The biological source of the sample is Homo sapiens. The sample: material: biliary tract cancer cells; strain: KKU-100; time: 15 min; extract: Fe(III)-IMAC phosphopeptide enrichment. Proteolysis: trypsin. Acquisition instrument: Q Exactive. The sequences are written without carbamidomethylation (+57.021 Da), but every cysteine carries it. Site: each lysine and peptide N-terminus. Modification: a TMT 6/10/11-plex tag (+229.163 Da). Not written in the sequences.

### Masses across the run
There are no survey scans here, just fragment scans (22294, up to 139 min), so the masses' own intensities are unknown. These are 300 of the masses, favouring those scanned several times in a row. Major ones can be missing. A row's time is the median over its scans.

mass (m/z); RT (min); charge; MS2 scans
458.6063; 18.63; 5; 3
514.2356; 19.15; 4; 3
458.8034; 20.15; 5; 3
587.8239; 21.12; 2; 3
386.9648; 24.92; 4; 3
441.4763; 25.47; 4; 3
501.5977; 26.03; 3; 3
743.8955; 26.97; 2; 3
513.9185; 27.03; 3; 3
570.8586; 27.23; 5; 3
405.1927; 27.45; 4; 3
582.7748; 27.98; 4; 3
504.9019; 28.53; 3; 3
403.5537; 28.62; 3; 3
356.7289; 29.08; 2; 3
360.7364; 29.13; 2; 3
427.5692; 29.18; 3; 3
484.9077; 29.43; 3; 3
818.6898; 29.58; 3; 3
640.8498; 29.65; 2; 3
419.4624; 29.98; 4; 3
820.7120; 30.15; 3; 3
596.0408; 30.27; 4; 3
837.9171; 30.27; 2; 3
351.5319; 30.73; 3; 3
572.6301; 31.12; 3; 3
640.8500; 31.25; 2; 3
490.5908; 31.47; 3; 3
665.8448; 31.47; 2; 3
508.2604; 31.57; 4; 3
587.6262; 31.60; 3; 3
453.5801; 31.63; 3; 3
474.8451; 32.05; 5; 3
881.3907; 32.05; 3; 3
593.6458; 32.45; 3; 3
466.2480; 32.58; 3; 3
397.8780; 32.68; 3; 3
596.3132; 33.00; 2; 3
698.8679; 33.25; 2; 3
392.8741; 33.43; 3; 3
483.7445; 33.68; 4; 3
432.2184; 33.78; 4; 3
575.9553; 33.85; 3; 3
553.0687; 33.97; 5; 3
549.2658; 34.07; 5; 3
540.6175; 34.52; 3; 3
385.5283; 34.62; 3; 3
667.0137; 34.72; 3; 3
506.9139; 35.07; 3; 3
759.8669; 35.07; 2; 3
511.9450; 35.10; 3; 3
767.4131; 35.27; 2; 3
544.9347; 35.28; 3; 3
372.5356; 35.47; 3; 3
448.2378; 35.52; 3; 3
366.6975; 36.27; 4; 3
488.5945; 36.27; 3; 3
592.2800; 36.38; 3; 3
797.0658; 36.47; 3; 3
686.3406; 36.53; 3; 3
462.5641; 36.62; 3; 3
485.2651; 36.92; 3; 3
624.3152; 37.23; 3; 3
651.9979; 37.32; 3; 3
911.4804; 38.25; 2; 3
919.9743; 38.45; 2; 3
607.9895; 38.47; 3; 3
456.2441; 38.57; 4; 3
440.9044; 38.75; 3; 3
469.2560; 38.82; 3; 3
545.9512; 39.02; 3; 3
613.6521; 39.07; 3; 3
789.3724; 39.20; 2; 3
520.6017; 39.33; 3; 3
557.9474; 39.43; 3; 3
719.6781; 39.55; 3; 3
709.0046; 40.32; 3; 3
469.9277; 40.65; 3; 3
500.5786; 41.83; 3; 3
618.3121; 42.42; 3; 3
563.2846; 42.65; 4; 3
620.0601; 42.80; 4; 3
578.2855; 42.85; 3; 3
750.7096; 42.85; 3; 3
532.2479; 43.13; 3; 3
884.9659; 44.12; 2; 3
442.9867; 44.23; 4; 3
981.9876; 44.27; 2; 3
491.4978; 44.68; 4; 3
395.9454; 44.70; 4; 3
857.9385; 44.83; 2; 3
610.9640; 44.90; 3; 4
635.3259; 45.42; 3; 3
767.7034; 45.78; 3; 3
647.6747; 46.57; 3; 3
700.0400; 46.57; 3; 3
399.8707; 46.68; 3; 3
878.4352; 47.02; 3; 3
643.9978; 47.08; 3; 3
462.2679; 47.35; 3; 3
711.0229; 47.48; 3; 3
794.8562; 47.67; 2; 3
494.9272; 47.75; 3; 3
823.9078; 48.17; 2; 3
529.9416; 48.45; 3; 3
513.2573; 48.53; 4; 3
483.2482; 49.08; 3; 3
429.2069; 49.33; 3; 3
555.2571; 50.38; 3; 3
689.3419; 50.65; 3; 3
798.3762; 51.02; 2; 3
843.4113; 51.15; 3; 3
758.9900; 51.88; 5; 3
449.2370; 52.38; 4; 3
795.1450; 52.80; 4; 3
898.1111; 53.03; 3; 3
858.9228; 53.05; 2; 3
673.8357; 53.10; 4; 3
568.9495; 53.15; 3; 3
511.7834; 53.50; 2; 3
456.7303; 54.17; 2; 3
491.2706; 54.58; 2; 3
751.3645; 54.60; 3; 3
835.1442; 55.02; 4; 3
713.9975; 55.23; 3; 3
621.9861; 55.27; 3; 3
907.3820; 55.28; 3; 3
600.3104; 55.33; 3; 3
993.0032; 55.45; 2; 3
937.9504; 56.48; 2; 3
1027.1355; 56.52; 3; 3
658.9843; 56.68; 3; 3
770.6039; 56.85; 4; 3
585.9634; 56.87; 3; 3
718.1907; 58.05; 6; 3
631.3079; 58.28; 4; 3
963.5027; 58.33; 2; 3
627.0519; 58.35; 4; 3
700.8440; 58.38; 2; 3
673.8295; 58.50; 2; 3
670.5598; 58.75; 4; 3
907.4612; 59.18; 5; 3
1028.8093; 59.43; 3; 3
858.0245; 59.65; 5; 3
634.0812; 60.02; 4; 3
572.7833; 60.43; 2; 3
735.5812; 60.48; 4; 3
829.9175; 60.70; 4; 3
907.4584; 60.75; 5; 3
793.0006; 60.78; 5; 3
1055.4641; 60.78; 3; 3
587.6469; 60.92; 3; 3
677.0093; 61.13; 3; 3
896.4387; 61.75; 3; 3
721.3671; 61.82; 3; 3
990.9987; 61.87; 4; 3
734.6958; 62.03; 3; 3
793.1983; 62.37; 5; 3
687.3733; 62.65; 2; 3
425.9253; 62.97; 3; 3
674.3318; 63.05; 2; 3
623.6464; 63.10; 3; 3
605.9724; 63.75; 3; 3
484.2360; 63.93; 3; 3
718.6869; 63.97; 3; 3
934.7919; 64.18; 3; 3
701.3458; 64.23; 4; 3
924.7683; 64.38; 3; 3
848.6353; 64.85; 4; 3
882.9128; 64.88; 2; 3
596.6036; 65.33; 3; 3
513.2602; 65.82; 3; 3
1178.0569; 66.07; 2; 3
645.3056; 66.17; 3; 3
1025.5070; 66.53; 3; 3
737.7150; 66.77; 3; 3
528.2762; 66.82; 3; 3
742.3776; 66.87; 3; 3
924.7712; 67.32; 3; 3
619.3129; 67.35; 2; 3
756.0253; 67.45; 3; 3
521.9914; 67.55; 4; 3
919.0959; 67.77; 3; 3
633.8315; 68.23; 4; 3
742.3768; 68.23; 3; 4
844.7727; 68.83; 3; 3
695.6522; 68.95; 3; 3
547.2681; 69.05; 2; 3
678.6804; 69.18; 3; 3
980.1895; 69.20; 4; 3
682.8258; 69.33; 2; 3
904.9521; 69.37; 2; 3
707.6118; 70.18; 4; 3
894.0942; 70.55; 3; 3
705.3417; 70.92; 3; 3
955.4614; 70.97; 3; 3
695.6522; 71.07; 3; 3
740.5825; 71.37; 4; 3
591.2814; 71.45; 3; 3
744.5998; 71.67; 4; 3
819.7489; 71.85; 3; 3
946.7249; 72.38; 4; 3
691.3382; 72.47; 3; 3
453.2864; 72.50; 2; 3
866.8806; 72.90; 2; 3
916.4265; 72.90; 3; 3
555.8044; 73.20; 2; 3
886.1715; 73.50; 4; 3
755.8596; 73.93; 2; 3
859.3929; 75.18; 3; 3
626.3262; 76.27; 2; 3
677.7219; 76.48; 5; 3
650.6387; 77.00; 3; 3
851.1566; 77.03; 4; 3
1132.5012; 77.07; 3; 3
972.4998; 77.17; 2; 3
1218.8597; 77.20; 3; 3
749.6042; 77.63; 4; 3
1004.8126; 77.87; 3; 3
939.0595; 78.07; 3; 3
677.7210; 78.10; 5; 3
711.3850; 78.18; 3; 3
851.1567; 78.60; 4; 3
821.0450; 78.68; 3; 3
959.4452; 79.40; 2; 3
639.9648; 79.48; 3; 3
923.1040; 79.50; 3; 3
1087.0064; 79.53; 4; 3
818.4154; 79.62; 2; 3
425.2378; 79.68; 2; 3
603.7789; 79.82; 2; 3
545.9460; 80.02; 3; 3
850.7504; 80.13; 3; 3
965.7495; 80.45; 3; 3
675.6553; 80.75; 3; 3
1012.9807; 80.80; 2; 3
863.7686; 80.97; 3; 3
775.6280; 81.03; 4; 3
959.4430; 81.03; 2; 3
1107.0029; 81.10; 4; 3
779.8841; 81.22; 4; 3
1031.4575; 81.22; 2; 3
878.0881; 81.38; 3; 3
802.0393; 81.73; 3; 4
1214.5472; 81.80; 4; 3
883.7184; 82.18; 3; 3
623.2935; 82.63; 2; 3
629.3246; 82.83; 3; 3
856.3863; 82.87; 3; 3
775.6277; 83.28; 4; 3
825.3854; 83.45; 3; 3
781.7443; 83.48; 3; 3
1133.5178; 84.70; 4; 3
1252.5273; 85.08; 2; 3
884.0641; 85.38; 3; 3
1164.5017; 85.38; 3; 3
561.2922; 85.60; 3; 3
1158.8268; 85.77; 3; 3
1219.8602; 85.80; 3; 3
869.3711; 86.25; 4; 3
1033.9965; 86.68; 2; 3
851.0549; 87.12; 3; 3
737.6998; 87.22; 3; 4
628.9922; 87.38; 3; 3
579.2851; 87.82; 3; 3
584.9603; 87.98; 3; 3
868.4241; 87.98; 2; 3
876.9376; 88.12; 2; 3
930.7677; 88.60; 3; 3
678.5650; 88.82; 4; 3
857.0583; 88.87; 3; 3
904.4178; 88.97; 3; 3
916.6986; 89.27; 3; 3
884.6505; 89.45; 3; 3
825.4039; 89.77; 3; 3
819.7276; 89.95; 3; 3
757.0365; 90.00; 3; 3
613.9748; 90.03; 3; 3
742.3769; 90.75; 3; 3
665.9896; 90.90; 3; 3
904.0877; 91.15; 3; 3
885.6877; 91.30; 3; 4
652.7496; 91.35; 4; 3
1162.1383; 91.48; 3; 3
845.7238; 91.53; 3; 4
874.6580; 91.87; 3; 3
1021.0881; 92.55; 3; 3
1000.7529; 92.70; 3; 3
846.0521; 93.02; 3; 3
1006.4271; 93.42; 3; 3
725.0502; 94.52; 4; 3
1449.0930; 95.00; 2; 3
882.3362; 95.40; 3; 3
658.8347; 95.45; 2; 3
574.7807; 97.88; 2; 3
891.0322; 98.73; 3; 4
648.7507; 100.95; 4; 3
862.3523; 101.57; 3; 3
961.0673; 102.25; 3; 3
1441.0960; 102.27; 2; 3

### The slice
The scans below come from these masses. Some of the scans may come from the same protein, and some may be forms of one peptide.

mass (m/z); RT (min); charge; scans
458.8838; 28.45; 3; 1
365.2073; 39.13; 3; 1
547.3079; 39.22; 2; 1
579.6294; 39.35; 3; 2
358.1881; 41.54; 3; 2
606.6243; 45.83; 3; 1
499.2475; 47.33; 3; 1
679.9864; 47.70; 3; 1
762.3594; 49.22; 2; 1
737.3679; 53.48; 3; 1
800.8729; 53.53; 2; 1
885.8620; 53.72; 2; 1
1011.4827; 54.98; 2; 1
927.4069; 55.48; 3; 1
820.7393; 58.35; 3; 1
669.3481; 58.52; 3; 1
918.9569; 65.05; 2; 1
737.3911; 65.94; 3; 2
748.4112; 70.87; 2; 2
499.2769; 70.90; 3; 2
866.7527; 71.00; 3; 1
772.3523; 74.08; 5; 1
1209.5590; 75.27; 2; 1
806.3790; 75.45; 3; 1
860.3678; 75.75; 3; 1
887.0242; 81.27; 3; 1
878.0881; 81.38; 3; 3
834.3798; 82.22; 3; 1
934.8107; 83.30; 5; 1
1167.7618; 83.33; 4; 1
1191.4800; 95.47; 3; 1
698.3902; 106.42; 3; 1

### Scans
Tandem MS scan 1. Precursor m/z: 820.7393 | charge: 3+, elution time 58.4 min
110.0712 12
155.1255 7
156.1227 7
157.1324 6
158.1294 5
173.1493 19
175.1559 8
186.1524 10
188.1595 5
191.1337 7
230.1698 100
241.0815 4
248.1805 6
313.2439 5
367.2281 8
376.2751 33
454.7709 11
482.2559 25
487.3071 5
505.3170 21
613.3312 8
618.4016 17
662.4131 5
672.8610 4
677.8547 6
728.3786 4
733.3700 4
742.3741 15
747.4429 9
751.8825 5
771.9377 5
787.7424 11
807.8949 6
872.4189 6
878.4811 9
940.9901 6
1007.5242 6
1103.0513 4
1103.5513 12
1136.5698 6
Fragment assignments: {"y1 +K": 376.2751, "y2 +E": 505.3170, "y3 +I": 618.4016, "y4 +E": 747.4429, "y5 +M": 878.4811, "y6 +E": 1007.5242, "y7 +E": 1136.5698, "b1 +H": 367.2281, "b2 +D": 482.2559, "y2-H2O": 487.3071, "b4-H3PO4^2": 454.7709, "b7-H3PO4^2": 613.3312, "b8-H3PO4^2": 677.8547, "b9-H3PO4^2": 742.3741, "b10-H3PO4^2": 807.8949, "b11-H3PO4^2": 872.4189, "precursor-H3PO4^3": 787.7424, "imm H": 110.0712, "cleaved tag": 230.1698}
What it could be: {"HDKS[+79.9663]STEEEMEIEK at M+1": "90%", "HDKSS[+79.9663]TEEEMEIEK at M+1": "5%"}

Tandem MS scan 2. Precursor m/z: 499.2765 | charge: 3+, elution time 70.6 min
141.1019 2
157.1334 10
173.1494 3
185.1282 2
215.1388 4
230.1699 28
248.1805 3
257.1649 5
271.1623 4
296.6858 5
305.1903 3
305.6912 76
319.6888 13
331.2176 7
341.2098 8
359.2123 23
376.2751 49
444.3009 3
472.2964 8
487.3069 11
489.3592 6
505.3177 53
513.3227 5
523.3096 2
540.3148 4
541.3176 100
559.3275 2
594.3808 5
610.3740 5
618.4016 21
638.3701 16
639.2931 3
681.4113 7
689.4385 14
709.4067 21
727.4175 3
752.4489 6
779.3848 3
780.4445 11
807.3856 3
Fragment assignments: {"y1 +K": 376.2751, "y2 +E": 505.3177, "y3 +L": 618.4016, "y4 +A": 689.4385, "b1 +E": 359.2123, "b2 +L": 472.2964, "b3 +S[+79.9663]": 639.2931, "b5 +PA": 807.3856, "y2-H2O": 487.3069, "b3-H3PO4": 541.3176, "b4-H3PO4": 638.3701, "b5-H3PO4": 709.4067, "b6-H3PO4": 780.4445, "a1": 331.2176, "a2": 444.3009, "a5": 779.3848, "internal AL-CO": 157.1334, "internal AL": 185.1282, "cleaved tag": 230.1699}
What it could be: {"ELS[+79.9663]PAALEK": "99%"}

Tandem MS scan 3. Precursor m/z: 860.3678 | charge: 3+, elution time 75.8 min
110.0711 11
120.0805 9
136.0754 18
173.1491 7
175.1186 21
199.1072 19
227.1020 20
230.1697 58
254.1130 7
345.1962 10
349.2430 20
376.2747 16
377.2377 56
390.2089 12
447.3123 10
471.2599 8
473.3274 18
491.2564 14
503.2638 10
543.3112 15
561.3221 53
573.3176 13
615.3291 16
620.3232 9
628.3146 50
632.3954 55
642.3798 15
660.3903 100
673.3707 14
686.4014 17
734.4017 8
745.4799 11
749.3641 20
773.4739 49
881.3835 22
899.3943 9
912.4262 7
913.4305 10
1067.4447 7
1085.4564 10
Fragment assignments: {"y1 +R": 175.1186, "y3 +TN": 390.2089, "y4 +T": 491.2564, "y5 +H": 628.3146, "b1 +F": 377.2377, "b3 +PS": 561.3221, "b4 +V": 660.3903, "b5 +I": 773.4739, "y8-H3PO4": 899.3943, "y10-H3PO4": 1085.4564, "b3-H2O": 543.3112, "b4-H2O": 642.3798, "a1": 349.2430, "a4": 632.3954, "a5": 745.4799, "internal PE-CO": 199.1072, "internal PE": 227.1020, "imm H": 110.0711, "imm F": 120.0805, "cleaved tag": 230.1697}
What it could be: {"FPSVIPETS[+79.9663]EGESS[+79.9663]DHTTNR": "25%", "FPSVIPETS[+79.9663]EGES[+79.9663]SDHTTNR": "25%", "FPSVIPET[+79.9663]SEGESS[+79.9663]DHTTNR": "20%", "FPSVIPET[+79.9663]SEGES[+79.9663]SDHTTNR": "20%"}

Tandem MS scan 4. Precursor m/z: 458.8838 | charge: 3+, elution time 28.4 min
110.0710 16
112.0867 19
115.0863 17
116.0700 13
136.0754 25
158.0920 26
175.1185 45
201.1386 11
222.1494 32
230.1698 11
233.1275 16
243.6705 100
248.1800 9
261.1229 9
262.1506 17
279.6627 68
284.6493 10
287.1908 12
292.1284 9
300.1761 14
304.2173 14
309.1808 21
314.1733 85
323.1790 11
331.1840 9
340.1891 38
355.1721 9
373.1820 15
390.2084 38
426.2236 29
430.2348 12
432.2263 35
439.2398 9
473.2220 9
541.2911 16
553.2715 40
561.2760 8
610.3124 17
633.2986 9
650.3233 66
Fragment assignments: {"y1 +R": 175.1185, "y2 +S": 262.1506, "y3 +Q": 390.2084, "y4 +Y": 553.2715, "y5 +P": 650.3233, "b1 +G": 287.1908, "b2^2 +R": 222.1494, "b3^2 +D": 279.6627, "y1-NH3": 158.0920, "y3-NH3": 373.1820, "y5-NH3": 633.2986, "b3-NH3": 541.2911, "b4-H3PO4^2": 314.1733, "precursor-H3PO4^3": 426.2236, "internal PY-CO": 233.1275, "internal PY": 261.1229, "internal YQ": 292.1284, "imm R-NH3": 112.0867, "imm Y": 136.0754, "cleaved tag": 230.1698}
What it could be: {"GRDS[+79.9663]PYQSR": "99%"}

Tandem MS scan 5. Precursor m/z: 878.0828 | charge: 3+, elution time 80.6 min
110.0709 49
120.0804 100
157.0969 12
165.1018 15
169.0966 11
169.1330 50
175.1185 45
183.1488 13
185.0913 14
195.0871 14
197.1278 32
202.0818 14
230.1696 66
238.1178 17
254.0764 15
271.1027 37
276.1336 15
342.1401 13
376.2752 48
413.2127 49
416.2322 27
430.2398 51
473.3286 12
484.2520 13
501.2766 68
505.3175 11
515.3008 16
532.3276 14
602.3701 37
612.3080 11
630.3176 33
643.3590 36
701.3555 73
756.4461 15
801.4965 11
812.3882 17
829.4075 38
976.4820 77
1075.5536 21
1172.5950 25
Fragment assignments: nothing assigned
What it could be: unknown

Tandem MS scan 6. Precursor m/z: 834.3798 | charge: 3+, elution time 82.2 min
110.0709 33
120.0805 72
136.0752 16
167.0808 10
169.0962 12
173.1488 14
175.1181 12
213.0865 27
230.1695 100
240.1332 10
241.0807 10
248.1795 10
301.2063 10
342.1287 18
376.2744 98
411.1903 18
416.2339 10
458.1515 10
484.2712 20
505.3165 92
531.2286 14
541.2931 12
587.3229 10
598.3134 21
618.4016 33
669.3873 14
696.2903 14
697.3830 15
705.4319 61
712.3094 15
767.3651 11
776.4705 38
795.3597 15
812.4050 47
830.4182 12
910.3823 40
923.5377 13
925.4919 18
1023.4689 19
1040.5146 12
Fragment assignments: {"y1 +K": 376.2744, "y2 +E": 505.3165, "y3 +I": 618.4016, "y4 +S": 705.4319, "y5 +A": 776.4705, "y6 +F": 923.5377, "b1 +A": 301.2063, "b5": 696.2903, "b6 +V": 795.3597, "b7 +D": 910.3823, "b8 +L": 1023.4689, "b3-H3PO4": 484.2712, "b4-H3PO4": 541.2931, "b5-H3PO4": 598.3134, "b6-H3PO4": 697.3830, "b7-H3PO4": 812.4050, "b8-H3PO4": 925.4919, "b9-H3PO4": 1040.5146, "a6": 767.3651, "imm F": 120.0805, "cleaved tag": 230.1695}
What it could be: {"ANS[+79.9663]GGVDLDSS[+79.9663]GEFASIEK": "60%", "ANS[+79.9663]GGVDLDS[+79.9663]SGEFASIEK": "40%"}

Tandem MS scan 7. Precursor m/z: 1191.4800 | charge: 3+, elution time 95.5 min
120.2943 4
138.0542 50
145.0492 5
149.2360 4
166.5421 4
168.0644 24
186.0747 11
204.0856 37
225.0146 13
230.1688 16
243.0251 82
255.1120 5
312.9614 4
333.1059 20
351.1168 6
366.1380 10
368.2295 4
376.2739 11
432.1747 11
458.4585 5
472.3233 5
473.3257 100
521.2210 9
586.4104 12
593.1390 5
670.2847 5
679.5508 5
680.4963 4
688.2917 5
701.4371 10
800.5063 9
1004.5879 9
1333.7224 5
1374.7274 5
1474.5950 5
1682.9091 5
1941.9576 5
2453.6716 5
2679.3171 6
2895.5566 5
Fragment assignments: nothing assigned
What it could be: none found

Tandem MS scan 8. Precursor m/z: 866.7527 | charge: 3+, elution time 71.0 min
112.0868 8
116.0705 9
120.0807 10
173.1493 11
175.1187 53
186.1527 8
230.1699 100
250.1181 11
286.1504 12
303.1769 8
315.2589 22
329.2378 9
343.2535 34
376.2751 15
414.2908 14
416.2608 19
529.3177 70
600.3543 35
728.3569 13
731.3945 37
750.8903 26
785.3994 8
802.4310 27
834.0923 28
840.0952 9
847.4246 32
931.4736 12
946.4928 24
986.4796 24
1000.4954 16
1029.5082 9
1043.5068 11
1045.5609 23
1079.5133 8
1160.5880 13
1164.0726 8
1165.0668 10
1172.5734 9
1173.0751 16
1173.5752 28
Fragment assignments: {"y1 +R": 175.1187, "y2 +Q": 303.1769, "y3 +L": 416.2608, "y8": 847.4246, "y9 +V": 946.4928, "y10 +V": 1045.5609, "y11 +D": 1160.5880, "y14^2 +PSR": 750.8903, "b1 +L": 343.2535, "b2 +A": 414.2908, "b3 +D": 529.3177, "b4 +A": 600.3543, "b5 +M": 731.3945, "b6 +A": 802.4310, "b7 +E": 931.4736, "y2-NH3": 286.1504, "y15-H3PO4^2": 785.3994, "y19-H3PO4^2": 986.4796, "y21-H3PO4^2": 1079.5133, "b8-H3PO4": 1000.4954, "b12-H3PO4^2": 728.3569, "a1": 315.2589, "precursor-H3PO4^3": 834.0923, "imm R-NH3": 112.0868, "cleaved tag": 230.1699}
What it could be: {"LADAMAES[+79.9663]PSRDVVGSGTELQR": "98%"}

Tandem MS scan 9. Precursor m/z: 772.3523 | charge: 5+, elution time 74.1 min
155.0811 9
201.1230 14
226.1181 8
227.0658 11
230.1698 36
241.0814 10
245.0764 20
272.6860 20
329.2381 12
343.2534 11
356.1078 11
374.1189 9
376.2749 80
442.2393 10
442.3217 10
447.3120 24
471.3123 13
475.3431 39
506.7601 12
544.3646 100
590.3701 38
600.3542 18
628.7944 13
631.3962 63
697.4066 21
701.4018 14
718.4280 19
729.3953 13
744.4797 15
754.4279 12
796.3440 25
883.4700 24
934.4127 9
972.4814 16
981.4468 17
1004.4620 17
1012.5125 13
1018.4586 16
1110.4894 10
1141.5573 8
Fragment assignments: {"y1 +K": 376.2749, "y2 +V": 475.3431, "y3 +D": 590.3701, "y4 +Q": 718.4280, "b1 +L": 343.2534, "b2 +Q": 471.3123, "b3 +E": 600.3542, "b4 +E": 729.3953, "b6 +QD": 972.4814, "y4-NH3": 701.4018, "internal AGP": 226.1181, "cleaved tag": 230.1698}
What it could be: {"LQEEQDGGS[+79.9663]SDEDRAGPAPPGAS[+79.9663]DGVDIQDVK": "35%", "LQEEQDGGSS[+79.9663]DEDRAGPAPPGAS[+79.9663]DGVDIQDVK": "30%", "LQEEQDGGS[+79.9663]S[+79.9663]DEDRAGPAPPGASDGVDIQDVK": "25%"}

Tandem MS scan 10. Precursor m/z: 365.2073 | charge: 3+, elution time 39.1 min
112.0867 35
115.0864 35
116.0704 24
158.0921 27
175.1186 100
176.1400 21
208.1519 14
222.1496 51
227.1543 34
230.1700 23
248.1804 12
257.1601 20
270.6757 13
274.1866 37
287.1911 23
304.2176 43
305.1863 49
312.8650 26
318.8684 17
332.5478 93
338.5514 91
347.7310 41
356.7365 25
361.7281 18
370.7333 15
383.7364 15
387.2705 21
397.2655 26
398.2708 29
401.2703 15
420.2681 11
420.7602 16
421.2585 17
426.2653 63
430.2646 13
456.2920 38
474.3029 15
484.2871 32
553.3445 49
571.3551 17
Fragment assignments: {"y1 +R": 175.1186, "y2 +V": 274.1866, "y3 +L": 387.2705, "b1 +G": 287.1911, "b2^2 +R": 222.1496, "b3^2 +P": 270.6757, "y1-NH3": 158.0921, "y2-NH3": 257.1601, "y4-H3PO4": 456.2920, "y5-H3PO4": 553.3445, "b2-NH3": 426.2653, "b4-H3PO4^2": 305.1863, "b5-H3PO4^2": 361.7281, "precursor-H3PO4^3": 332.5478, "imm R-NH3": 112.0867, "cleaved tag": 230.1700}
What it could be: {"GRPS[+79.9663]LVR": "90%"}

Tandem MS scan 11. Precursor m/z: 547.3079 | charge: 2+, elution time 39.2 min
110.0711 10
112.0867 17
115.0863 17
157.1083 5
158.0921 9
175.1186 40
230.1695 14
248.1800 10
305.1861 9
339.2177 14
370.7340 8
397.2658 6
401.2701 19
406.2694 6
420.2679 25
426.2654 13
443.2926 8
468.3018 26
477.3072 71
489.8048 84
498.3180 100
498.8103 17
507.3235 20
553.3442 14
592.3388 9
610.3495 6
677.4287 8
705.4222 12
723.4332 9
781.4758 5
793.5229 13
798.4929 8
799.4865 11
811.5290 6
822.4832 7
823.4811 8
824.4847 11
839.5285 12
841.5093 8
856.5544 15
Fragment assignments: {"y1 +R": 175.1186, "b2 +GR": 443.2926, "y1-H2O": 157.1083, "y1-NH3": 158.0921, "y5-H3PO4": 553.3442, "b2-NH3": 426.2654, "b4-H3PO4^2": 305.1861, "precursor-H3PO4^2": 498.3180, "imm R-NH3": 112.0867, "cleaved tag": 230.1695}
What it could be: {"GRPS[+79.9663]LVR": "70%", "something unlisted": "30%"}

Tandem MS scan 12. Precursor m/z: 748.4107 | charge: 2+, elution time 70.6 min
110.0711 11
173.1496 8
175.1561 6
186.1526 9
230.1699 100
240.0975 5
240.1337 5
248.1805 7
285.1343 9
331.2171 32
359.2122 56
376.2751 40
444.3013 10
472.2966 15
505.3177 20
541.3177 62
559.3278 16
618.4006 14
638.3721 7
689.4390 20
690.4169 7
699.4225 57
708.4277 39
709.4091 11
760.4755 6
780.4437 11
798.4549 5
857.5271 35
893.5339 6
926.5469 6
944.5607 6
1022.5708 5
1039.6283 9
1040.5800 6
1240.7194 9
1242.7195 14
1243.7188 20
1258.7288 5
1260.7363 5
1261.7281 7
The same neutral mass as scan 2, at another charge and at about the same time. The peaks in common include scan 2's b1, b2, y1, y2, y3 and y4.
Fragment assignments: {"y1 +K": 376.2751, "y2 +E": 505.3177, "y3 +L": 618.4006, "y4 +A": 689.4390, "y5 +A": 760.4755, "y6 +P": 857.5271, "b1 +E": 359.2122, "b2 +L": 472.2966, "y7-H3PO4": 926.5469, "y8-H3PO4": 1039.6283, "b3-H3PO4": 541.3177, "b4-H3PO4": 638.3721, "b5-H3PO4": 709.4091, "b6-H3PO4": 780.4437, "b7-H3PO4": 893.5339, "b8-H3PO4": 1022.5708, "a1": 331.2171, "a2": 444.3013, "precursor-H3PO4^2": 699.4225, "internal PAA": 240.1337, "cleaved tag": 230.1699}
What it could be: {"ELS[+79.9663]PAALEK": "99%"}

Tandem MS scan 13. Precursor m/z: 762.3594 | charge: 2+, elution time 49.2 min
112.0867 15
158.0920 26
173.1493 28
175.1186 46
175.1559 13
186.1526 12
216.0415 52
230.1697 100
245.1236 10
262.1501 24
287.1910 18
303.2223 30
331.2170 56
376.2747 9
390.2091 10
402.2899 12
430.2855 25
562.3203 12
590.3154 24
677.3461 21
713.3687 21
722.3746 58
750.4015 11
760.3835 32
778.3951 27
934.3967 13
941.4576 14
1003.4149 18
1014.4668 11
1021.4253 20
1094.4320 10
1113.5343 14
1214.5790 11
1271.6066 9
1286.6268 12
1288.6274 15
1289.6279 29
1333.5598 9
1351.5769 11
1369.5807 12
Fragment assignments: {"y1 +R": 175.1186, "y2 +S": 262.1501, "y3 +Q": 390.2091, "y7": 934.3967, "y8 +C": 1094.4320, "b1 +T": 331.2170, "b2 +V": 430.2855, "b3 +C": 590.3154, "b4 +S": 677.3461, "b5 +T": 778.3951, "b6 +Y[+79.9663]": 1021.4253, "y1-NH3": 158.0920, "y2-NH3": 245.1236, "b5-H2O": 760.3835, "b6-H2O": 1003.4149, "a1": 303.2223, "a2": 402.2899, "a3": 562.3203, "a5": 750.4015, "precursor-H3PO4^2": 713.3687, "imm R-NH3": 112.0867, "imm Y(ph)": 216.0415, "cleaved tag": 230.1697}
What it could be: {"TVCSTY[+79.9663]LQSR": "99%"}

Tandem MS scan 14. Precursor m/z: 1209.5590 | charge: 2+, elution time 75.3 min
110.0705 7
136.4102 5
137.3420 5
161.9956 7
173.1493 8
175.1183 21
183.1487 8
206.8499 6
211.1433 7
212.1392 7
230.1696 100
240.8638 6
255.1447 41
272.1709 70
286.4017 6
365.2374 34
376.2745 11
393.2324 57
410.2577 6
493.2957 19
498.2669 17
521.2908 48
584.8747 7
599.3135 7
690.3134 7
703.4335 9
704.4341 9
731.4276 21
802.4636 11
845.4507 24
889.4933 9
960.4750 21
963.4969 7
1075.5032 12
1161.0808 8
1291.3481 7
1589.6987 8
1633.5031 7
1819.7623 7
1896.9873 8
Fragment assignments: {"y1 +R": 175.1183, "y2 +P": 272.1709, "y4 +PE": 498.2669, "y5 +T": 599.3135, "y7 +FV": 845.4507, "y8 +D": 960.4750, "y9 +N[+0.9840]": 1075.5032, "b1 +Y": 393.2324, "b2 +Q": 521.2908, "b4 +PL": 731.4276, "b5 +A": 802.4636, "b6 +S": 889.4933, "y2-NH3": 255.1447, "y15-H3PO4": 1589.6987, "a1": 365.2374, "a2": 493.2957, "a4": 703.4335, "internal PL-CO": 183.1487, "internal PL": 211.1433, "cleaved tag": 230.1696}
What it could be: {"YQPLAST[+79.9663]ASDN[+0.9840]DFVTPEPR": "90%"}

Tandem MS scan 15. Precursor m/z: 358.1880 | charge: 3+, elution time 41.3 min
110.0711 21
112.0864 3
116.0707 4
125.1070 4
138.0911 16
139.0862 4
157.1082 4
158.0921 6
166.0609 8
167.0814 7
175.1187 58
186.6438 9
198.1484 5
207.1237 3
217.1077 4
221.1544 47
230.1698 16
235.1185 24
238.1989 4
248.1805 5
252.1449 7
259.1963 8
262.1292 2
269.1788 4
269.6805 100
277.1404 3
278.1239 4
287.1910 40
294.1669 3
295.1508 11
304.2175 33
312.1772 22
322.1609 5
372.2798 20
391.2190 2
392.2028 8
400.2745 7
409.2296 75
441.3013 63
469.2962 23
Fragment assignments: {"y1 +R": 175.1187, "y2 +H": 312.1772, "y3 +P": 409.2296, "b1 +G": 287.1910, "b2 +I": 400.2745, "y1-H2O": 157.1082, "y1-NH3": 158.0921, "y2-H2O": 294.1669, "y2-NH3": 295.1508, "y3-H2O": 391.2190, "y3-NH3": 392.2028, "b3-H3PO4": 469.2962, "a1": 259.1963, "a2": 372.2798, "internal PH-CO": 207.1237, "internal PH": 235.1185, "imm H": 110.0711, "imm R-NH3": 112.0864, "cleaved tag": 230.1698}
What it could be: {"GIS[+79.9663]PPHR": "99%"}

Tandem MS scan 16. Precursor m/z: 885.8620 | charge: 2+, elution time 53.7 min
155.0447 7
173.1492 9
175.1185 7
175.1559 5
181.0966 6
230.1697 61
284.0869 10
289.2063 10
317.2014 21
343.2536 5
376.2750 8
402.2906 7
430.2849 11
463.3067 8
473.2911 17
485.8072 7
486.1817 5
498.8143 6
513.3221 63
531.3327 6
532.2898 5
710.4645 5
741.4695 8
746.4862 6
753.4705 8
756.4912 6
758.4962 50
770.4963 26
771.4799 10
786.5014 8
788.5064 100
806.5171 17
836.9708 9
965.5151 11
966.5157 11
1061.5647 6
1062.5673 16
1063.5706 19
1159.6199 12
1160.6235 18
Fragment assignments: nothing assigned
What it could be: unidentified

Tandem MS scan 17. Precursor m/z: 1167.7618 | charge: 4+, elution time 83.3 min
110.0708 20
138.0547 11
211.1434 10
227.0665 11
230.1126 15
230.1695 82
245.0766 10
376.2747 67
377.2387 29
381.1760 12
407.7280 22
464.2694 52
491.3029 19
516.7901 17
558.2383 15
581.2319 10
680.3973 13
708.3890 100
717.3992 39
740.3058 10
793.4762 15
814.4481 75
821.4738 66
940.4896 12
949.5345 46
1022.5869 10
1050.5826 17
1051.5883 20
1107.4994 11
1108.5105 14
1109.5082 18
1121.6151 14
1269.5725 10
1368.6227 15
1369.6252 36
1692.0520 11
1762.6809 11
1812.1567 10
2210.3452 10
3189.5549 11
Fragment assignments: {"y1 +K": 376.2747, "y2 +D": 491.3029, "y4 +PE": 717.3992, "y5 +P": 814.4481, "y5^2": 407.7280, "b1 +F": 377.2387, "b2 +S": 464.2694, "b4 +PF": 708.3890, "b5 +L": 821.4738, "b6 +Q": 949.5345, "b7 +T": 1050.5826, "b8 +A": 1121.6151, "y7-H3PO4": 940.4896, "a4": 680.3973, "a5": 793.4762, "a7": 1022.5869, "internal ED-H2O": 227.0665, "internal QT": 230.1126, "internal ED": 245.0766, "internal PADHH": 558.2383, "imm H": 110.0708, "cleaved tag": 230.1695, "b7 M+1": 1051.5883}
What it could be: {"FSPFLQTAEDNTQDEVAGAPADHHGPS[+79.9663]DEEQGS[+79.9663]PPEDK": "45%", "FSPFLQTAEDNT[+79.9663]QDEVAGAPADHHGPSDEEQGS[+79.9663]PPEDK": "40%", "something unlisted": "15%"}

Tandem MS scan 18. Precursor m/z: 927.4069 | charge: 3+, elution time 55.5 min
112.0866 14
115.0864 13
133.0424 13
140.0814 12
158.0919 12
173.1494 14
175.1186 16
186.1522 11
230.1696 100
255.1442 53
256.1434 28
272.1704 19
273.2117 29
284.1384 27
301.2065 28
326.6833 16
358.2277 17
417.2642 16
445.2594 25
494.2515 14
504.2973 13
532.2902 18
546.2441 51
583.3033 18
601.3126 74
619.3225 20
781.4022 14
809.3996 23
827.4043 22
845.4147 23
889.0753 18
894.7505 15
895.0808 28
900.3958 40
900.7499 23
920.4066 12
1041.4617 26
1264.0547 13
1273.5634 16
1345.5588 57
Fragment assignments: {"y1 +R": 175.1186, "y2 +P": 272.1704, "y5 +GGC": 546.2441, "y8 +PQE": 900.3958, "y12": 1345.5588, "y18^2": 1041.4617, "b1 +A": 301.2065, "b2 +G": 358.2277, "b3 +S": 445.2594, "b4 +S": 532.2902, "y1-NH3": 158.0919, "y2-NH3": 255.1442, "b5-H3PO4": 601.3126, "b7-H3PO4": 827.4043, "a1": 273.2117, "a3": 417.2642, "a4": 504.2973, "precursor-H3PO4^3": 894.7505, "internal PW-CO": 256.1434, "internal PW": 284.1384, "imm R-NH3": 112.0866, "imm C(cam)": 133.0424, "cleaved tag": 230.1696, "precursor-H3PO4^3 M+1": 895.0808}
What it could be: {"AGSSS[+79.9663]PEPWARPSCTPQEGGCPR": "85%", "AGSSSPEPWARPSCT[+79.9663]PQEGGCPR": "10%"}

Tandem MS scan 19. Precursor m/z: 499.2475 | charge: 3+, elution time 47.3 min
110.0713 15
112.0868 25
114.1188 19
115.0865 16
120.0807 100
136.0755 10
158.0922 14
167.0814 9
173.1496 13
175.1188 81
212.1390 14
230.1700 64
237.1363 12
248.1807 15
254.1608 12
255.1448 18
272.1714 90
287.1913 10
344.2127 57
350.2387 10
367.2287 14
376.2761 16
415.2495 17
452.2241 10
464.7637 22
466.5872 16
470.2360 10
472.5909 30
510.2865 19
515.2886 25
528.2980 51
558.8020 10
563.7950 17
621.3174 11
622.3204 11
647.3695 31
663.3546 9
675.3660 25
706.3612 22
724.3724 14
Fragment assignments: {"y1 +R": 175.1188, "y2 +P": 272.1714, "b1 +G": 287.1913, "b2 +G": 344.2127, "b4 +PS": 528.2980, "b5 +F": 675.3660, "b7^2 +PR": 464.7637, "y1-NH3": 158.0922, "y2-H2O": 254.1608, "y2-NH3": 255.1448, "y4-H3PO4": 470.2360, "b4-H2O": 510.2865, "b9-H3PO4^2": 563.7950, "a5": 647.3695, "precursor-H3PO4^3": 466.5872, "imm R-NH3": 112.0868, "imm F": 120.0807, "cleaved tag": 230.1700}
What it could be: {"GGPSFPRES[+79.9663]PR": "99%"}

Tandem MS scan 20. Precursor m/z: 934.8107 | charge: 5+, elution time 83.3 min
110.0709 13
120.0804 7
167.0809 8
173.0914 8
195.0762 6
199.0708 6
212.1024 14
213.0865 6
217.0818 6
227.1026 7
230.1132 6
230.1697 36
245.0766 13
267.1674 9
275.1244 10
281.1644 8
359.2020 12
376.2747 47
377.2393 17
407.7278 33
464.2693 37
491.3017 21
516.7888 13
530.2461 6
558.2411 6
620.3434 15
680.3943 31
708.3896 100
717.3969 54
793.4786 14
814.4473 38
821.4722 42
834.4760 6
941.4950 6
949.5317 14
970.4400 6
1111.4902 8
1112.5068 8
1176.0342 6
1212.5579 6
Fragment assignments: {"y1 +K": 376.2747, "y2 +D": 491.3017, "y3 +E": 620.3434, "y4 +P": 717.3969, "y4^2": 359.2020, "y5 +P": 814.4473, "y5^2": 407.7278, "b1 +F": 377.2393, "b2 +S": 464.2693, "b4 +PF": 708.3896, "b5 +L": 821.4722, "b6 +Q": 949.5317, "a4": 680.3943, "a5": 793.4786, "internal TQ-H2O": 212.1024, "internal ED-CO": 217.0818, "internal PE": 227.1026, "internal TQ": 230.1132, "internal ED": 245.0766, "internal HH": 275.1244, "internal PADHH": 558.2411, "imm H": 110.0709, "imm F": 120.0804, "cleaved tag": 230.1697}
What it could be: {"FSPFLQT[+79.9663]AEDNTQDEVAGAPADHHGPSDEEQGS[+79.9663]PPEDK at M+2": "50%", "FSPFLQT[+79.9663]AEDNTQDEVAGAPADHHGPS[+79.9663]DEEQGSPPEDK at M+2": "15%", "FSPFLQTAEDNTQDEVAGAPADHHGPS[+79.9663]DEEQGS[+79.9663]PPEDK at M+2": "10%", "FSPFLQT[+79.9663]AEDNT[+79.9663]QDEVAGAPADHHGPSDEEQGSPPEDK at M+2": "5%", "something unlisted": "20%"}

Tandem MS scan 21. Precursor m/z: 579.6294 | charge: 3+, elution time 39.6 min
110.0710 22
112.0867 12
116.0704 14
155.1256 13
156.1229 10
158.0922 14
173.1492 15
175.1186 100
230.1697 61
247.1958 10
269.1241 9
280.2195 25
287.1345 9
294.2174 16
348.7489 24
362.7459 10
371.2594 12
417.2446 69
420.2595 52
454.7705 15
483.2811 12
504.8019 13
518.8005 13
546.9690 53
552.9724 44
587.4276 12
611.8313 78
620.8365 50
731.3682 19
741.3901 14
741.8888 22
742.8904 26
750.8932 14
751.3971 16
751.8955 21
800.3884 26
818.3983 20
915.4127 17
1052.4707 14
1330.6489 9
Fragment assignments: {"y1 +R": 175.1186, "y3 +LE": 417.2446, "y7": 731.3682, "b1 +K": 587.4276, "b1^2": 294.2174, "b2^2 +H": 362.7459, "b3^2 +D": 420.2595, "y1-NH3": 158.0922, "y2-NH3": 287.1345, "y8-H3PO4": 800.3884, "y9-H3PO4": 915.4127, "y10-H3PO4": 1052.4707, "b4-H3PO4^2": 454.7705, "b5-H3PO4^2": 483.2811, "b6-H3PO4^2": 518.8005, "b8-H3PO4^2": 611.8313, "precursor-H3PO4^3": 546.9690, "imm H": 110.0710, "imm R-NH3": 112.0867, "cleaved tag": 230.1697}
What it could be: {"KHDS[+79.9663]GAADLER": "99%"}

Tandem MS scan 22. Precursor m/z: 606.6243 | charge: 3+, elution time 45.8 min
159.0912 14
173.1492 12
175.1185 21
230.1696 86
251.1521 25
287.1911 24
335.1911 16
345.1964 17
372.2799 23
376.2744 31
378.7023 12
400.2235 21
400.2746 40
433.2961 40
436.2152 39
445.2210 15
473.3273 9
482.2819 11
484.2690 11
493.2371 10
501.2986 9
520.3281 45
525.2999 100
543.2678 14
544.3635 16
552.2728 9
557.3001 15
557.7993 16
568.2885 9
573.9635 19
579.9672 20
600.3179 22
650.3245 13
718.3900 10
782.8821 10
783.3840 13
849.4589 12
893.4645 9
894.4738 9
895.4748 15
Fragment assignments: {"y1 +K": 376.2744, "y2 +G": 433.2961, "y3 +S": 520.3281, "y6 +NQS": 849.4589, "b1 +D": 345.1964, "b2 +R": 501.2986, "b2^2": 251.1521, "y5-NH3": 718.3900, "b2-NH3": 484.2690, "b4-H3PO4^2": 378.7023, "b5-H3PO4^2": 436.2152, "b6-H3PO4^2": 493.2371, "precursor-H3PO4^3": 573.9635, "imm W": 159.0912, "cleaved tag": 230.1696}
What it could be: {"DRWS[+79.9663]DNQSSGK": "99%"}

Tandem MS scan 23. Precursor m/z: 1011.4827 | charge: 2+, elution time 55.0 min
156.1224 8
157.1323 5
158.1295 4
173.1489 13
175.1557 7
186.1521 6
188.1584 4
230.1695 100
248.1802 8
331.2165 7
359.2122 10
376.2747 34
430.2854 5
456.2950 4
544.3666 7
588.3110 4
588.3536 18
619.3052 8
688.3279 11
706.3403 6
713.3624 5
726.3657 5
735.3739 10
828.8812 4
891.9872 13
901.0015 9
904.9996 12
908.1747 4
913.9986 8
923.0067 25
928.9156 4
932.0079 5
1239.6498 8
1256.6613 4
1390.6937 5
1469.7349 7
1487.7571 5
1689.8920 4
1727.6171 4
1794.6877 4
Fragment assignments: {"y1 +K": 376.2747, "y3 +PD": 588.3536, "b4": 619.3052, "b5 +S": 706.3403, "b5-H2O": 688.3279, "cleaved tag": 230.1695}
What it could be: {"SGMNSPLRT[+79.9663]T[+79.9663]PDK": "70%", "SGMNS[+79.9663]PLRTT[+79.9663]PDK": "15%", "something unlisted": "15%"}

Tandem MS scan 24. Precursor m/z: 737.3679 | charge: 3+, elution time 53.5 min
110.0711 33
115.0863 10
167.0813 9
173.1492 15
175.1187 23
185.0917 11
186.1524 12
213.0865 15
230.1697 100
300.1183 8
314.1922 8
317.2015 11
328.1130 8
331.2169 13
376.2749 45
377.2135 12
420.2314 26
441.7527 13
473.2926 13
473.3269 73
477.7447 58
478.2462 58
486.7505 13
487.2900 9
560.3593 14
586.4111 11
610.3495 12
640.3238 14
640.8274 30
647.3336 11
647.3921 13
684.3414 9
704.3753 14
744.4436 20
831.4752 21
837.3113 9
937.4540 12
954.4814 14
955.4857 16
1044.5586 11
Fragment assignments: {"y1 +R": 175.1187, "b1 +S": 317.2015, "imm H": 110.0711, "cleaved tag": 230.1697}
What it could be: {"SRSWEDSPERGRPHER": "15%", "GQQAGWPGAVQT[+79.9663]CSPK": "10%", "GQQAGWPGAVQTCS[+79.9663]PK": "5%", "something unlisted": "70%"}

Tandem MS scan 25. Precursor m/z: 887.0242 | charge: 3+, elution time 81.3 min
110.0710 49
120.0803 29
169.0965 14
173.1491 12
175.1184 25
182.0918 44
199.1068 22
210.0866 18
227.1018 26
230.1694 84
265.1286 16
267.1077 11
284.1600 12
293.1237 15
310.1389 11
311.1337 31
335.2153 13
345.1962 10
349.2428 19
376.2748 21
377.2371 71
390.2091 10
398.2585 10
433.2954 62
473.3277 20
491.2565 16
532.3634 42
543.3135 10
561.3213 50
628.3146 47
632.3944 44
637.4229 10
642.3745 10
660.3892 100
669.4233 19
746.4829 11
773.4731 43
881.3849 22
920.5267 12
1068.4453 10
Fragment assignments: {"y1 +R": 175.1184, "y3 +TN": 390.2091, "y4 +T": 491.2565, "y5 +H": 628.3146, "b1 +F": 377.2371, "b3 +PS": 561.3213, "b4 +V": 660.3892, "b5 +I": 773.4731, "b3-H2O": 543.3135, "b4-H2O": 642.3745, "a1": 349.2428, "a4": 632.3944, "internal PE-CO": 199.1068, "internal PE": 227.1018, "internal PSV": 284.1600, "imm H": 110.0710, "imm F": 120.0803, "cleaved tag": 230.1694}
What it could be: {"FPSVIPETS[+79.9663]EGES[+79.9663]S[+79.9663]DHTTNR": "30%", "FPSVIPET[+79.9663]SEGES[+79.9663]S[+79.9663]DHTTNR": "25%", "FPSVIPET[+79.9663]S[+79.9663]EGES[+79.9663]SDHTTNR": "15%", "FPSVIPET[+79.9663]S[+79.9663]EGESS[+79.9663]DHTTNR": "15%"}

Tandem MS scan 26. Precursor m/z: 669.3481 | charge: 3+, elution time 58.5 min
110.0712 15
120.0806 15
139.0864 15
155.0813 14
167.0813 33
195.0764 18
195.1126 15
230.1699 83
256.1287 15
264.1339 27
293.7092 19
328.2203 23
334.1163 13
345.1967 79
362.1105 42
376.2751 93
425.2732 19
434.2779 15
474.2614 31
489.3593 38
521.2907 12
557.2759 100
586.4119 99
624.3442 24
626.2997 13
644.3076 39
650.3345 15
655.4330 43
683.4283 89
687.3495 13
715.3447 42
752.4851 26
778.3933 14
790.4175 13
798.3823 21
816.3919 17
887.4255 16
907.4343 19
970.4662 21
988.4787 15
Fragment assignments: {"y1 +K": 376.2751, "y2 +L": 489.3593, "y3 +P": 586.4119, "y3^2": 293.7092, "y6^2 +PPS": 434.2779, "b1 +D": 345.1967, "b3 +PN[+0.9840]": 557.2759, "y4-H2O": 655.4330, "y4-H2O^2": 328.2203, "y5-H2O": 752.4851, "y6-H2O^2": 425.2732, "b4-H3PO4": 626.2997, "b6-H3PO4": 798.3823, "b8-H3PO4": 970.4662, "internal PP": 195.1126, "cleaved tag": 230.1699}
What it could be: {"DPN[+0.9840]S[+79.9663]ATATAPPSPLK": "60%", "something unlisted": "40%"}

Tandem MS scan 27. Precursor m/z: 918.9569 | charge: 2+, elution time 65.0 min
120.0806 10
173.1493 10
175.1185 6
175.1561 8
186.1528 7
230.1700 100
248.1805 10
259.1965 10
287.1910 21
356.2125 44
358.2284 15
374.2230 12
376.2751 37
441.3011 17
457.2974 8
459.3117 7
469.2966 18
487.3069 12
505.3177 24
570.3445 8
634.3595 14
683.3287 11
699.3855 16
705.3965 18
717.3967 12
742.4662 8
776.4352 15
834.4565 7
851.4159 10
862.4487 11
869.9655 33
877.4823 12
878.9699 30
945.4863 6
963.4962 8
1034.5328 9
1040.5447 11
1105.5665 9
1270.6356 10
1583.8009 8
Fragment assignments: {"y1 +K": 376.2751, "y2 +E": 505.3177, "y3 +E": 634.3595, "y4 +A": 705.3965, "y5 +A": 776.4352, "y6 +T": 877.4823, "y7 +Y": 1040.5447, "y9 +TE": 1270.6356, "b1 +G": 287.1910, "y2-H2O": 487.3069, "b2-H3PO4": 356.2125, "b3-H3PO4": 469.2966, "b4-H3PO4": 570.3445, "b5-H3PO4": 699.3855, "b6-H3PO4": 862.4487, "b7-H3PO4": 963.4962, "b8-H3PO4": 1034.5328, "b9-H3PO4": 1105.5665, "a1": 259.1965, "precursor-H3PO4^2": 869.9655, "cleaved tag": 230.1700}
What it could be: {"GS[+79.9663]ITEYTAAEEK": "85%", "GSIT[+79.9663]EYTAAEEK": "15%"}

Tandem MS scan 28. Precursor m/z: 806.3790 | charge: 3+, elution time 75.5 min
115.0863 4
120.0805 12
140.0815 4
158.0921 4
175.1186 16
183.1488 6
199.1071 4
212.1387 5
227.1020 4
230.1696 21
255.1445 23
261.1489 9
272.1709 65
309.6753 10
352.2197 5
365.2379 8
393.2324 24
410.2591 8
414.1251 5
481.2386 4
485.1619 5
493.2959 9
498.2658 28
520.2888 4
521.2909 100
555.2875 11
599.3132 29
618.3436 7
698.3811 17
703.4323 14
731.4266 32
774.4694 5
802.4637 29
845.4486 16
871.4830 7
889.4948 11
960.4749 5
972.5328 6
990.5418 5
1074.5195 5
Relative to scan 14, this peptide measures about 0.99 Da lighter. Shared peaks include that scan's b5, b6, y1, y2, y4, y5, y7 and y8. Shifted by that mass: scan 14's y9 to 1074.5195.
Fragment assignments: {"y1 +R": 175.1186, "y2 +P": 272.1709, "y4 +PE": 498.2658, "y5 +T": 599.3132, "y6 +V": 698.3811, "y7 +F": 845.4486, "y8 +D": 960.4749, "y9 +N": 1074.5195, "b1 +Y": 393.2324, "b2 +Q": 521.2909, "b3 +P": 618.3436, "b4 +L": 731.4266, "b5 +A": 802.4637, "b6 +S": 889.4948, "b7 +T": 990.5418, "y1-NH3": 158.0921, "y2-NH3": 255.1445, "y4-NH3": 481.2386, "b6-H2O": 871.4830, "b7-H2O": 972.5328, "a1": 365.2379, "a2": 493.2959, "a4": 703.4323, "a5": 774.4694, "internal TP": 199.1071, "internal PE": 227.1020, "imm F": 120.0805, "cleaved tag": 230.1696}
What it could be: {"YQPLASTAS[+79.9663]DNDFVTPEPR": "95%"}

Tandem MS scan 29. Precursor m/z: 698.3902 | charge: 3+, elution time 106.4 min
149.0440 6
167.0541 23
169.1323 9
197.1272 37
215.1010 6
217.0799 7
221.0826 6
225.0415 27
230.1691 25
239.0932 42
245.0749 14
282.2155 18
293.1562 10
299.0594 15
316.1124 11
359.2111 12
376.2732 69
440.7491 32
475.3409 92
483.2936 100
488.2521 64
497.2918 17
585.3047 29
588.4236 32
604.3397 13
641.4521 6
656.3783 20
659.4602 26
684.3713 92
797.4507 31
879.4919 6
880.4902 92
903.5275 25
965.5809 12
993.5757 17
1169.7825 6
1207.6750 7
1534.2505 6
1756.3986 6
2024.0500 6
Fragment assignments: {"y1 +K": 376.2732, "y2 +V": 475.3409, "y3 +I": 588.4236, "y4 +A": 659.4602, "y6 +DE": 903.5275, "b1 +E": 359.2111, "b2 +E": 488.2521, "b3 +P": 585.3047, "b4 +V": 684.3713, "b5 +L": 797.4507, "y4-H2O": 641.4521, "b6-H3PO4": 880.4902, "b7-H3PO4": 993.5757, "b9-H3PO4": 1207.6750, "a4": 656.3783, "internal PV-CO": 169.1323, "internal PV": 197.1272, "internal VD": 215.1010, "internal DE-CO": 217.0799, "internal DE": 245.0749, "internal DEA": 316.1124, "cleaved tag": 230.1691}
What it could be: {"EEPVLT[+79.9663]LVDEAIVK": "99%"}

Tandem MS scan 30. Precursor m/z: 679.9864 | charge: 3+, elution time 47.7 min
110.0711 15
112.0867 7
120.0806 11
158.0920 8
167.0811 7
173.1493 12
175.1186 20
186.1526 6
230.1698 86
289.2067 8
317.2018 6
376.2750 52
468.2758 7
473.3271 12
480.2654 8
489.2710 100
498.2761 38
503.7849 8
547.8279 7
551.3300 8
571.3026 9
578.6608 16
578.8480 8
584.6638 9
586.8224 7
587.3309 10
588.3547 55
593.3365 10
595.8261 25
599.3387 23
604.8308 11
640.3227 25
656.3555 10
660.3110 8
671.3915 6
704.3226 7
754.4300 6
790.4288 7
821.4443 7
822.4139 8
Fragment assignments: {"y1 +K": 376.2750, "y3 +PD": 588.3547, "b1 +S": 317.2018, "y4-H3PO4": 671.3915, "b4-CH4SO": 571.3026, "b5-H3PO4": 704.3226, "a1": 289.2067, "imm R-NH3": 112.0867, "cleaved tag": 230.1698}
What it could be: {"SGM[+15.9949]NS[+79.9663]PLRTT[+79.9663]PDK": "75%", "SGM[+15.9949]NS[+79.9663]PLRT[+79.9663]TPDK": "5%", "SGM[+15.9949]NSPLRT[+79.9663]T[+79.9663]PDK": "5%"}

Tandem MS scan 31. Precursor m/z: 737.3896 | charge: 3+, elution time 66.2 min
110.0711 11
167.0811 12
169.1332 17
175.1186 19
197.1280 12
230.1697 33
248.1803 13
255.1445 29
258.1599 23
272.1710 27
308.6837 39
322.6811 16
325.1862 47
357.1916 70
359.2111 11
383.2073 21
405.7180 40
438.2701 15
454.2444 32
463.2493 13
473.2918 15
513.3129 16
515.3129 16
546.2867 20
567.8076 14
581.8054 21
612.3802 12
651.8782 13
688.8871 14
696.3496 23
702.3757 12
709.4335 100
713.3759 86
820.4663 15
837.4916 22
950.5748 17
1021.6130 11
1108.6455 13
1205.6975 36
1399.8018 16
Fragment assignments: {"y1 +R": 175.1186, "y2 +P": 272.1710, "y4 +QL": 513.3129, "y5 +V": 612.3802, "y6 +P": 709.4335, "y7 +Q": 837.4916, "y8 +L": 950.5748, "y9 +A": 1021.6130, "y10 +S": 1108.6455, "y11 +P": 1205.6975, "y12^2 +P": 651.8782, "y13 +P": 1399.8018, "b1 +E": 359.2111, "b2 +R": 515.3129, "b2^2": 258.1599, "b3^2 +E": 322.6811, "y2-NH3": 255.1445, "y7-NH3": 820.4663, "b4-H3PO4": 713.3759, "b4-H3PO4^2": 357.1916, "b5-H3PO4^2": 405.7180, "b6-H3PO4^2": 454.2444, "b8-H3PO4^2": 546.2867, "b9-H3PO4^2": 581.8054, "b11-H3PO4^2": 702.3757, "internal PV-CO": 169.1332, "internal PV": 197.1280, "internal QPV": 325.1862, "internal LQPV": 438.2701, "cleaved tag": 230.1697}
What it could be: {"ERES[+79.9663]PPPSALQPVQLPR": "99%"}

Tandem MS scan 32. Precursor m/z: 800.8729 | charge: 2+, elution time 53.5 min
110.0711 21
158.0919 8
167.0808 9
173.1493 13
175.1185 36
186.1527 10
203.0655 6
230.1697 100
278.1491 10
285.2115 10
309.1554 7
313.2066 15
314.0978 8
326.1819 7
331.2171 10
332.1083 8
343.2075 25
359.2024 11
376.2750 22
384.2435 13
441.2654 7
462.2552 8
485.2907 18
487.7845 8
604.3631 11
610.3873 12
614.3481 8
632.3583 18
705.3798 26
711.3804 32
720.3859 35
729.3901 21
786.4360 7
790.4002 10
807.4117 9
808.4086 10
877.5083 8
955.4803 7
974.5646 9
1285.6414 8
Fragment assignments: {"y1 +R": 175.1185, "y3 +PA": 343.2075, "y1-NH3": 158.0919, "y3-NH3": 326.1819, "y9-H3PO4": 807.4117, "b2-CH4SO": 384.2435, "b3-CH4SO": 485.2907, "b4-CH4SO": 632.3583, "b6-CH4SO": 786.4360, "cleaved tag": 230.1697}
What it could be: {"M[+15.9949]ATFPGPGSS[+79.9663]PAR": "65%", "M[+15.9949]ATFPGPGS[+79.9663]SPAR": "10%", "M[+15.9949]AT[+79.9663]FPGPGSSPAR": "10%"}

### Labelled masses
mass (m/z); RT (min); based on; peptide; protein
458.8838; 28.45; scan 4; GRDS[+79.9663]PYQSR; SRSF9
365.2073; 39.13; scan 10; GRPS[+79.9663]LVR; DACT2
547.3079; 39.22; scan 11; GRPS[+79.9663]LVR (uncertain); DACT2, if the peptide is right
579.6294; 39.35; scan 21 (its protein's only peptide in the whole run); KHDS[+79.9663]GAADLER; HYPK (rests on one peptide)
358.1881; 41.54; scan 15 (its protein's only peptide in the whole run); GIS[+79.9663]PPHR; PML (or a close relative) (rests on one peptide)
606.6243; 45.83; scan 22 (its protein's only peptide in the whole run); DRWS[+79.9663]DNQSSGK; DROSHA (rests on one peptide)
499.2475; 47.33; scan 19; GGPSFPRES[+79.9663]PR; DACT2
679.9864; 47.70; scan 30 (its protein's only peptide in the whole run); SGM[+15.9949]NS[+79.9663]PLRTT[+79.9663]PDK (site uncertain); ZNF148 (rests on one peptide)
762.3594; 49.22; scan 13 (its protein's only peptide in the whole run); TVCSTY[+79.9663]LQSR; HIPK3 (rests on one peptide)
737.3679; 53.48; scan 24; SRSWEDSPERGRPHER (only a guess); -
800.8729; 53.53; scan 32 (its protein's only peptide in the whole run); M[+15.9949]ATFPGPGSS[+79.9663]PAR (site uncertain); IRAK2 (rests on one peptide)
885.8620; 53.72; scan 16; unknown; -
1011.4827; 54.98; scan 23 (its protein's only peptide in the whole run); SGMNSPLRT[+79.9663]T[+79.9663]PDK (site uncertain); ZNF148 (rests on one peptide)
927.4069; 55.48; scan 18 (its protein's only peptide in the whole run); AGSSS[+79.9663]PEPWARPSCTPQEGGCPR (site uncertain); MYPOP (rests on one peptide)
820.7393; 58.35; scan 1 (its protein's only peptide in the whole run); HDKS[+79.9663]STEEEMEIEK at M+1 (site uncertain); GOLGB1 (rests on one peptide)
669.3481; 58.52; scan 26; DPN[+0.9840]S[+79.9663]ATATAPPSPLK (uncertain); RREB1, if the peptide is right
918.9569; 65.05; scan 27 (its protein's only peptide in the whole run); GS[+79.9663]ITEYTAAEEK (site uncertain); BNIP2 (rests on one peptide)
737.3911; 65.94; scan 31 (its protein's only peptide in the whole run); ERES[+79.9663]PPPSALQPVQLPR; MYPOP (rests on one peptide)
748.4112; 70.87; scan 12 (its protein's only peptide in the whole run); ELS[+79.9663]PAALEK; SURF6 (rests on one peptide)
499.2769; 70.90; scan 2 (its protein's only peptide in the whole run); ELS[+79.9663]PAALEK; SURF6 (rests on one peptide)
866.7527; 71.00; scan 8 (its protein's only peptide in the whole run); LADAMAES[+79.9663]PSRDVVGSGTELQR; BCAS3 (rests on one peptide)
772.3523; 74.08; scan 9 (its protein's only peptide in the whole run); LQEEQDGGS[+79.9663]SDEDRAGPAPPGAS[+79.9663]DGVDIQDVK (site uncertain); DHX34 (rests on one peptide)
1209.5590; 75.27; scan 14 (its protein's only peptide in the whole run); YQPLAST[+79.9663]ASDN[+0.9840]DFVTPEPR; NCAPD2 (rests on one peptide)
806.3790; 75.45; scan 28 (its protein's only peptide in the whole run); YQPLASTAS[+79.9663]DNDFVTPEPR; NCAPD2 (rests on one peptide)
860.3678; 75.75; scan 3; FPSVIPETS[+79.9663]EGESS[+79.9663]DHTTNR (site uncertain); DACT2
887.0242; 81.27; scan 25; FPSVIPETS[+79.9663]EGES[+79.9663]S[+79.9663]DHTTNR (site uncertain); DACT2
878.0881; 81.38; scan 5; unknown; -
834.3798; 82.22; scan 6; ANS[+79.9663]GGVDLDSS[+79.9663]GEFASIEK (site uncertain); RREB1
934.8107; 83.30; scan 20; FSPFLQT[+79.9663]AEDNTQDEVAGAPADHHGPSDEEQGS[+79.9663]PPEDK at M+2 (uncertain); RREB1, if the peptide is right
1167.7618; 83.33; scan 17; FSPFLQTAEDNTQDEVAGAPADHHGPS[+79.9663]DEEQGS[+79.9663]PPEDK (site uncertain); RREB1
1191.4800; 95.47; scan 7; unknown; -
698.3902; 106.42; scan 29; EEPVLT[+79.9663]LVDEAIVK; PRKCE

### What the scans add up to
- Scans 3, 10, 19 and 25: 3 peptides of Dapper homolog 2 (DACT2, Q5SW24). These scans cover residues 299-309, 646-652 and 674-693 of its 774 residues. Scan 11 may belong here too.
- Scans 6 and 17: 2 peptides of Ras-responsive element-binding protein 1 (RREB1, Q92766). These scans cover residues 1165-1183 and 1193-1230 of its 1687 residues. Scans 20 and 26 may belong here too.
- Scans 18 and 31: 2 peptides of Myb-related transcription factor, partner of profilin (MYPOP, Q86VE0). These scans cover residues 174-196 and 199-215 of its 399 residues.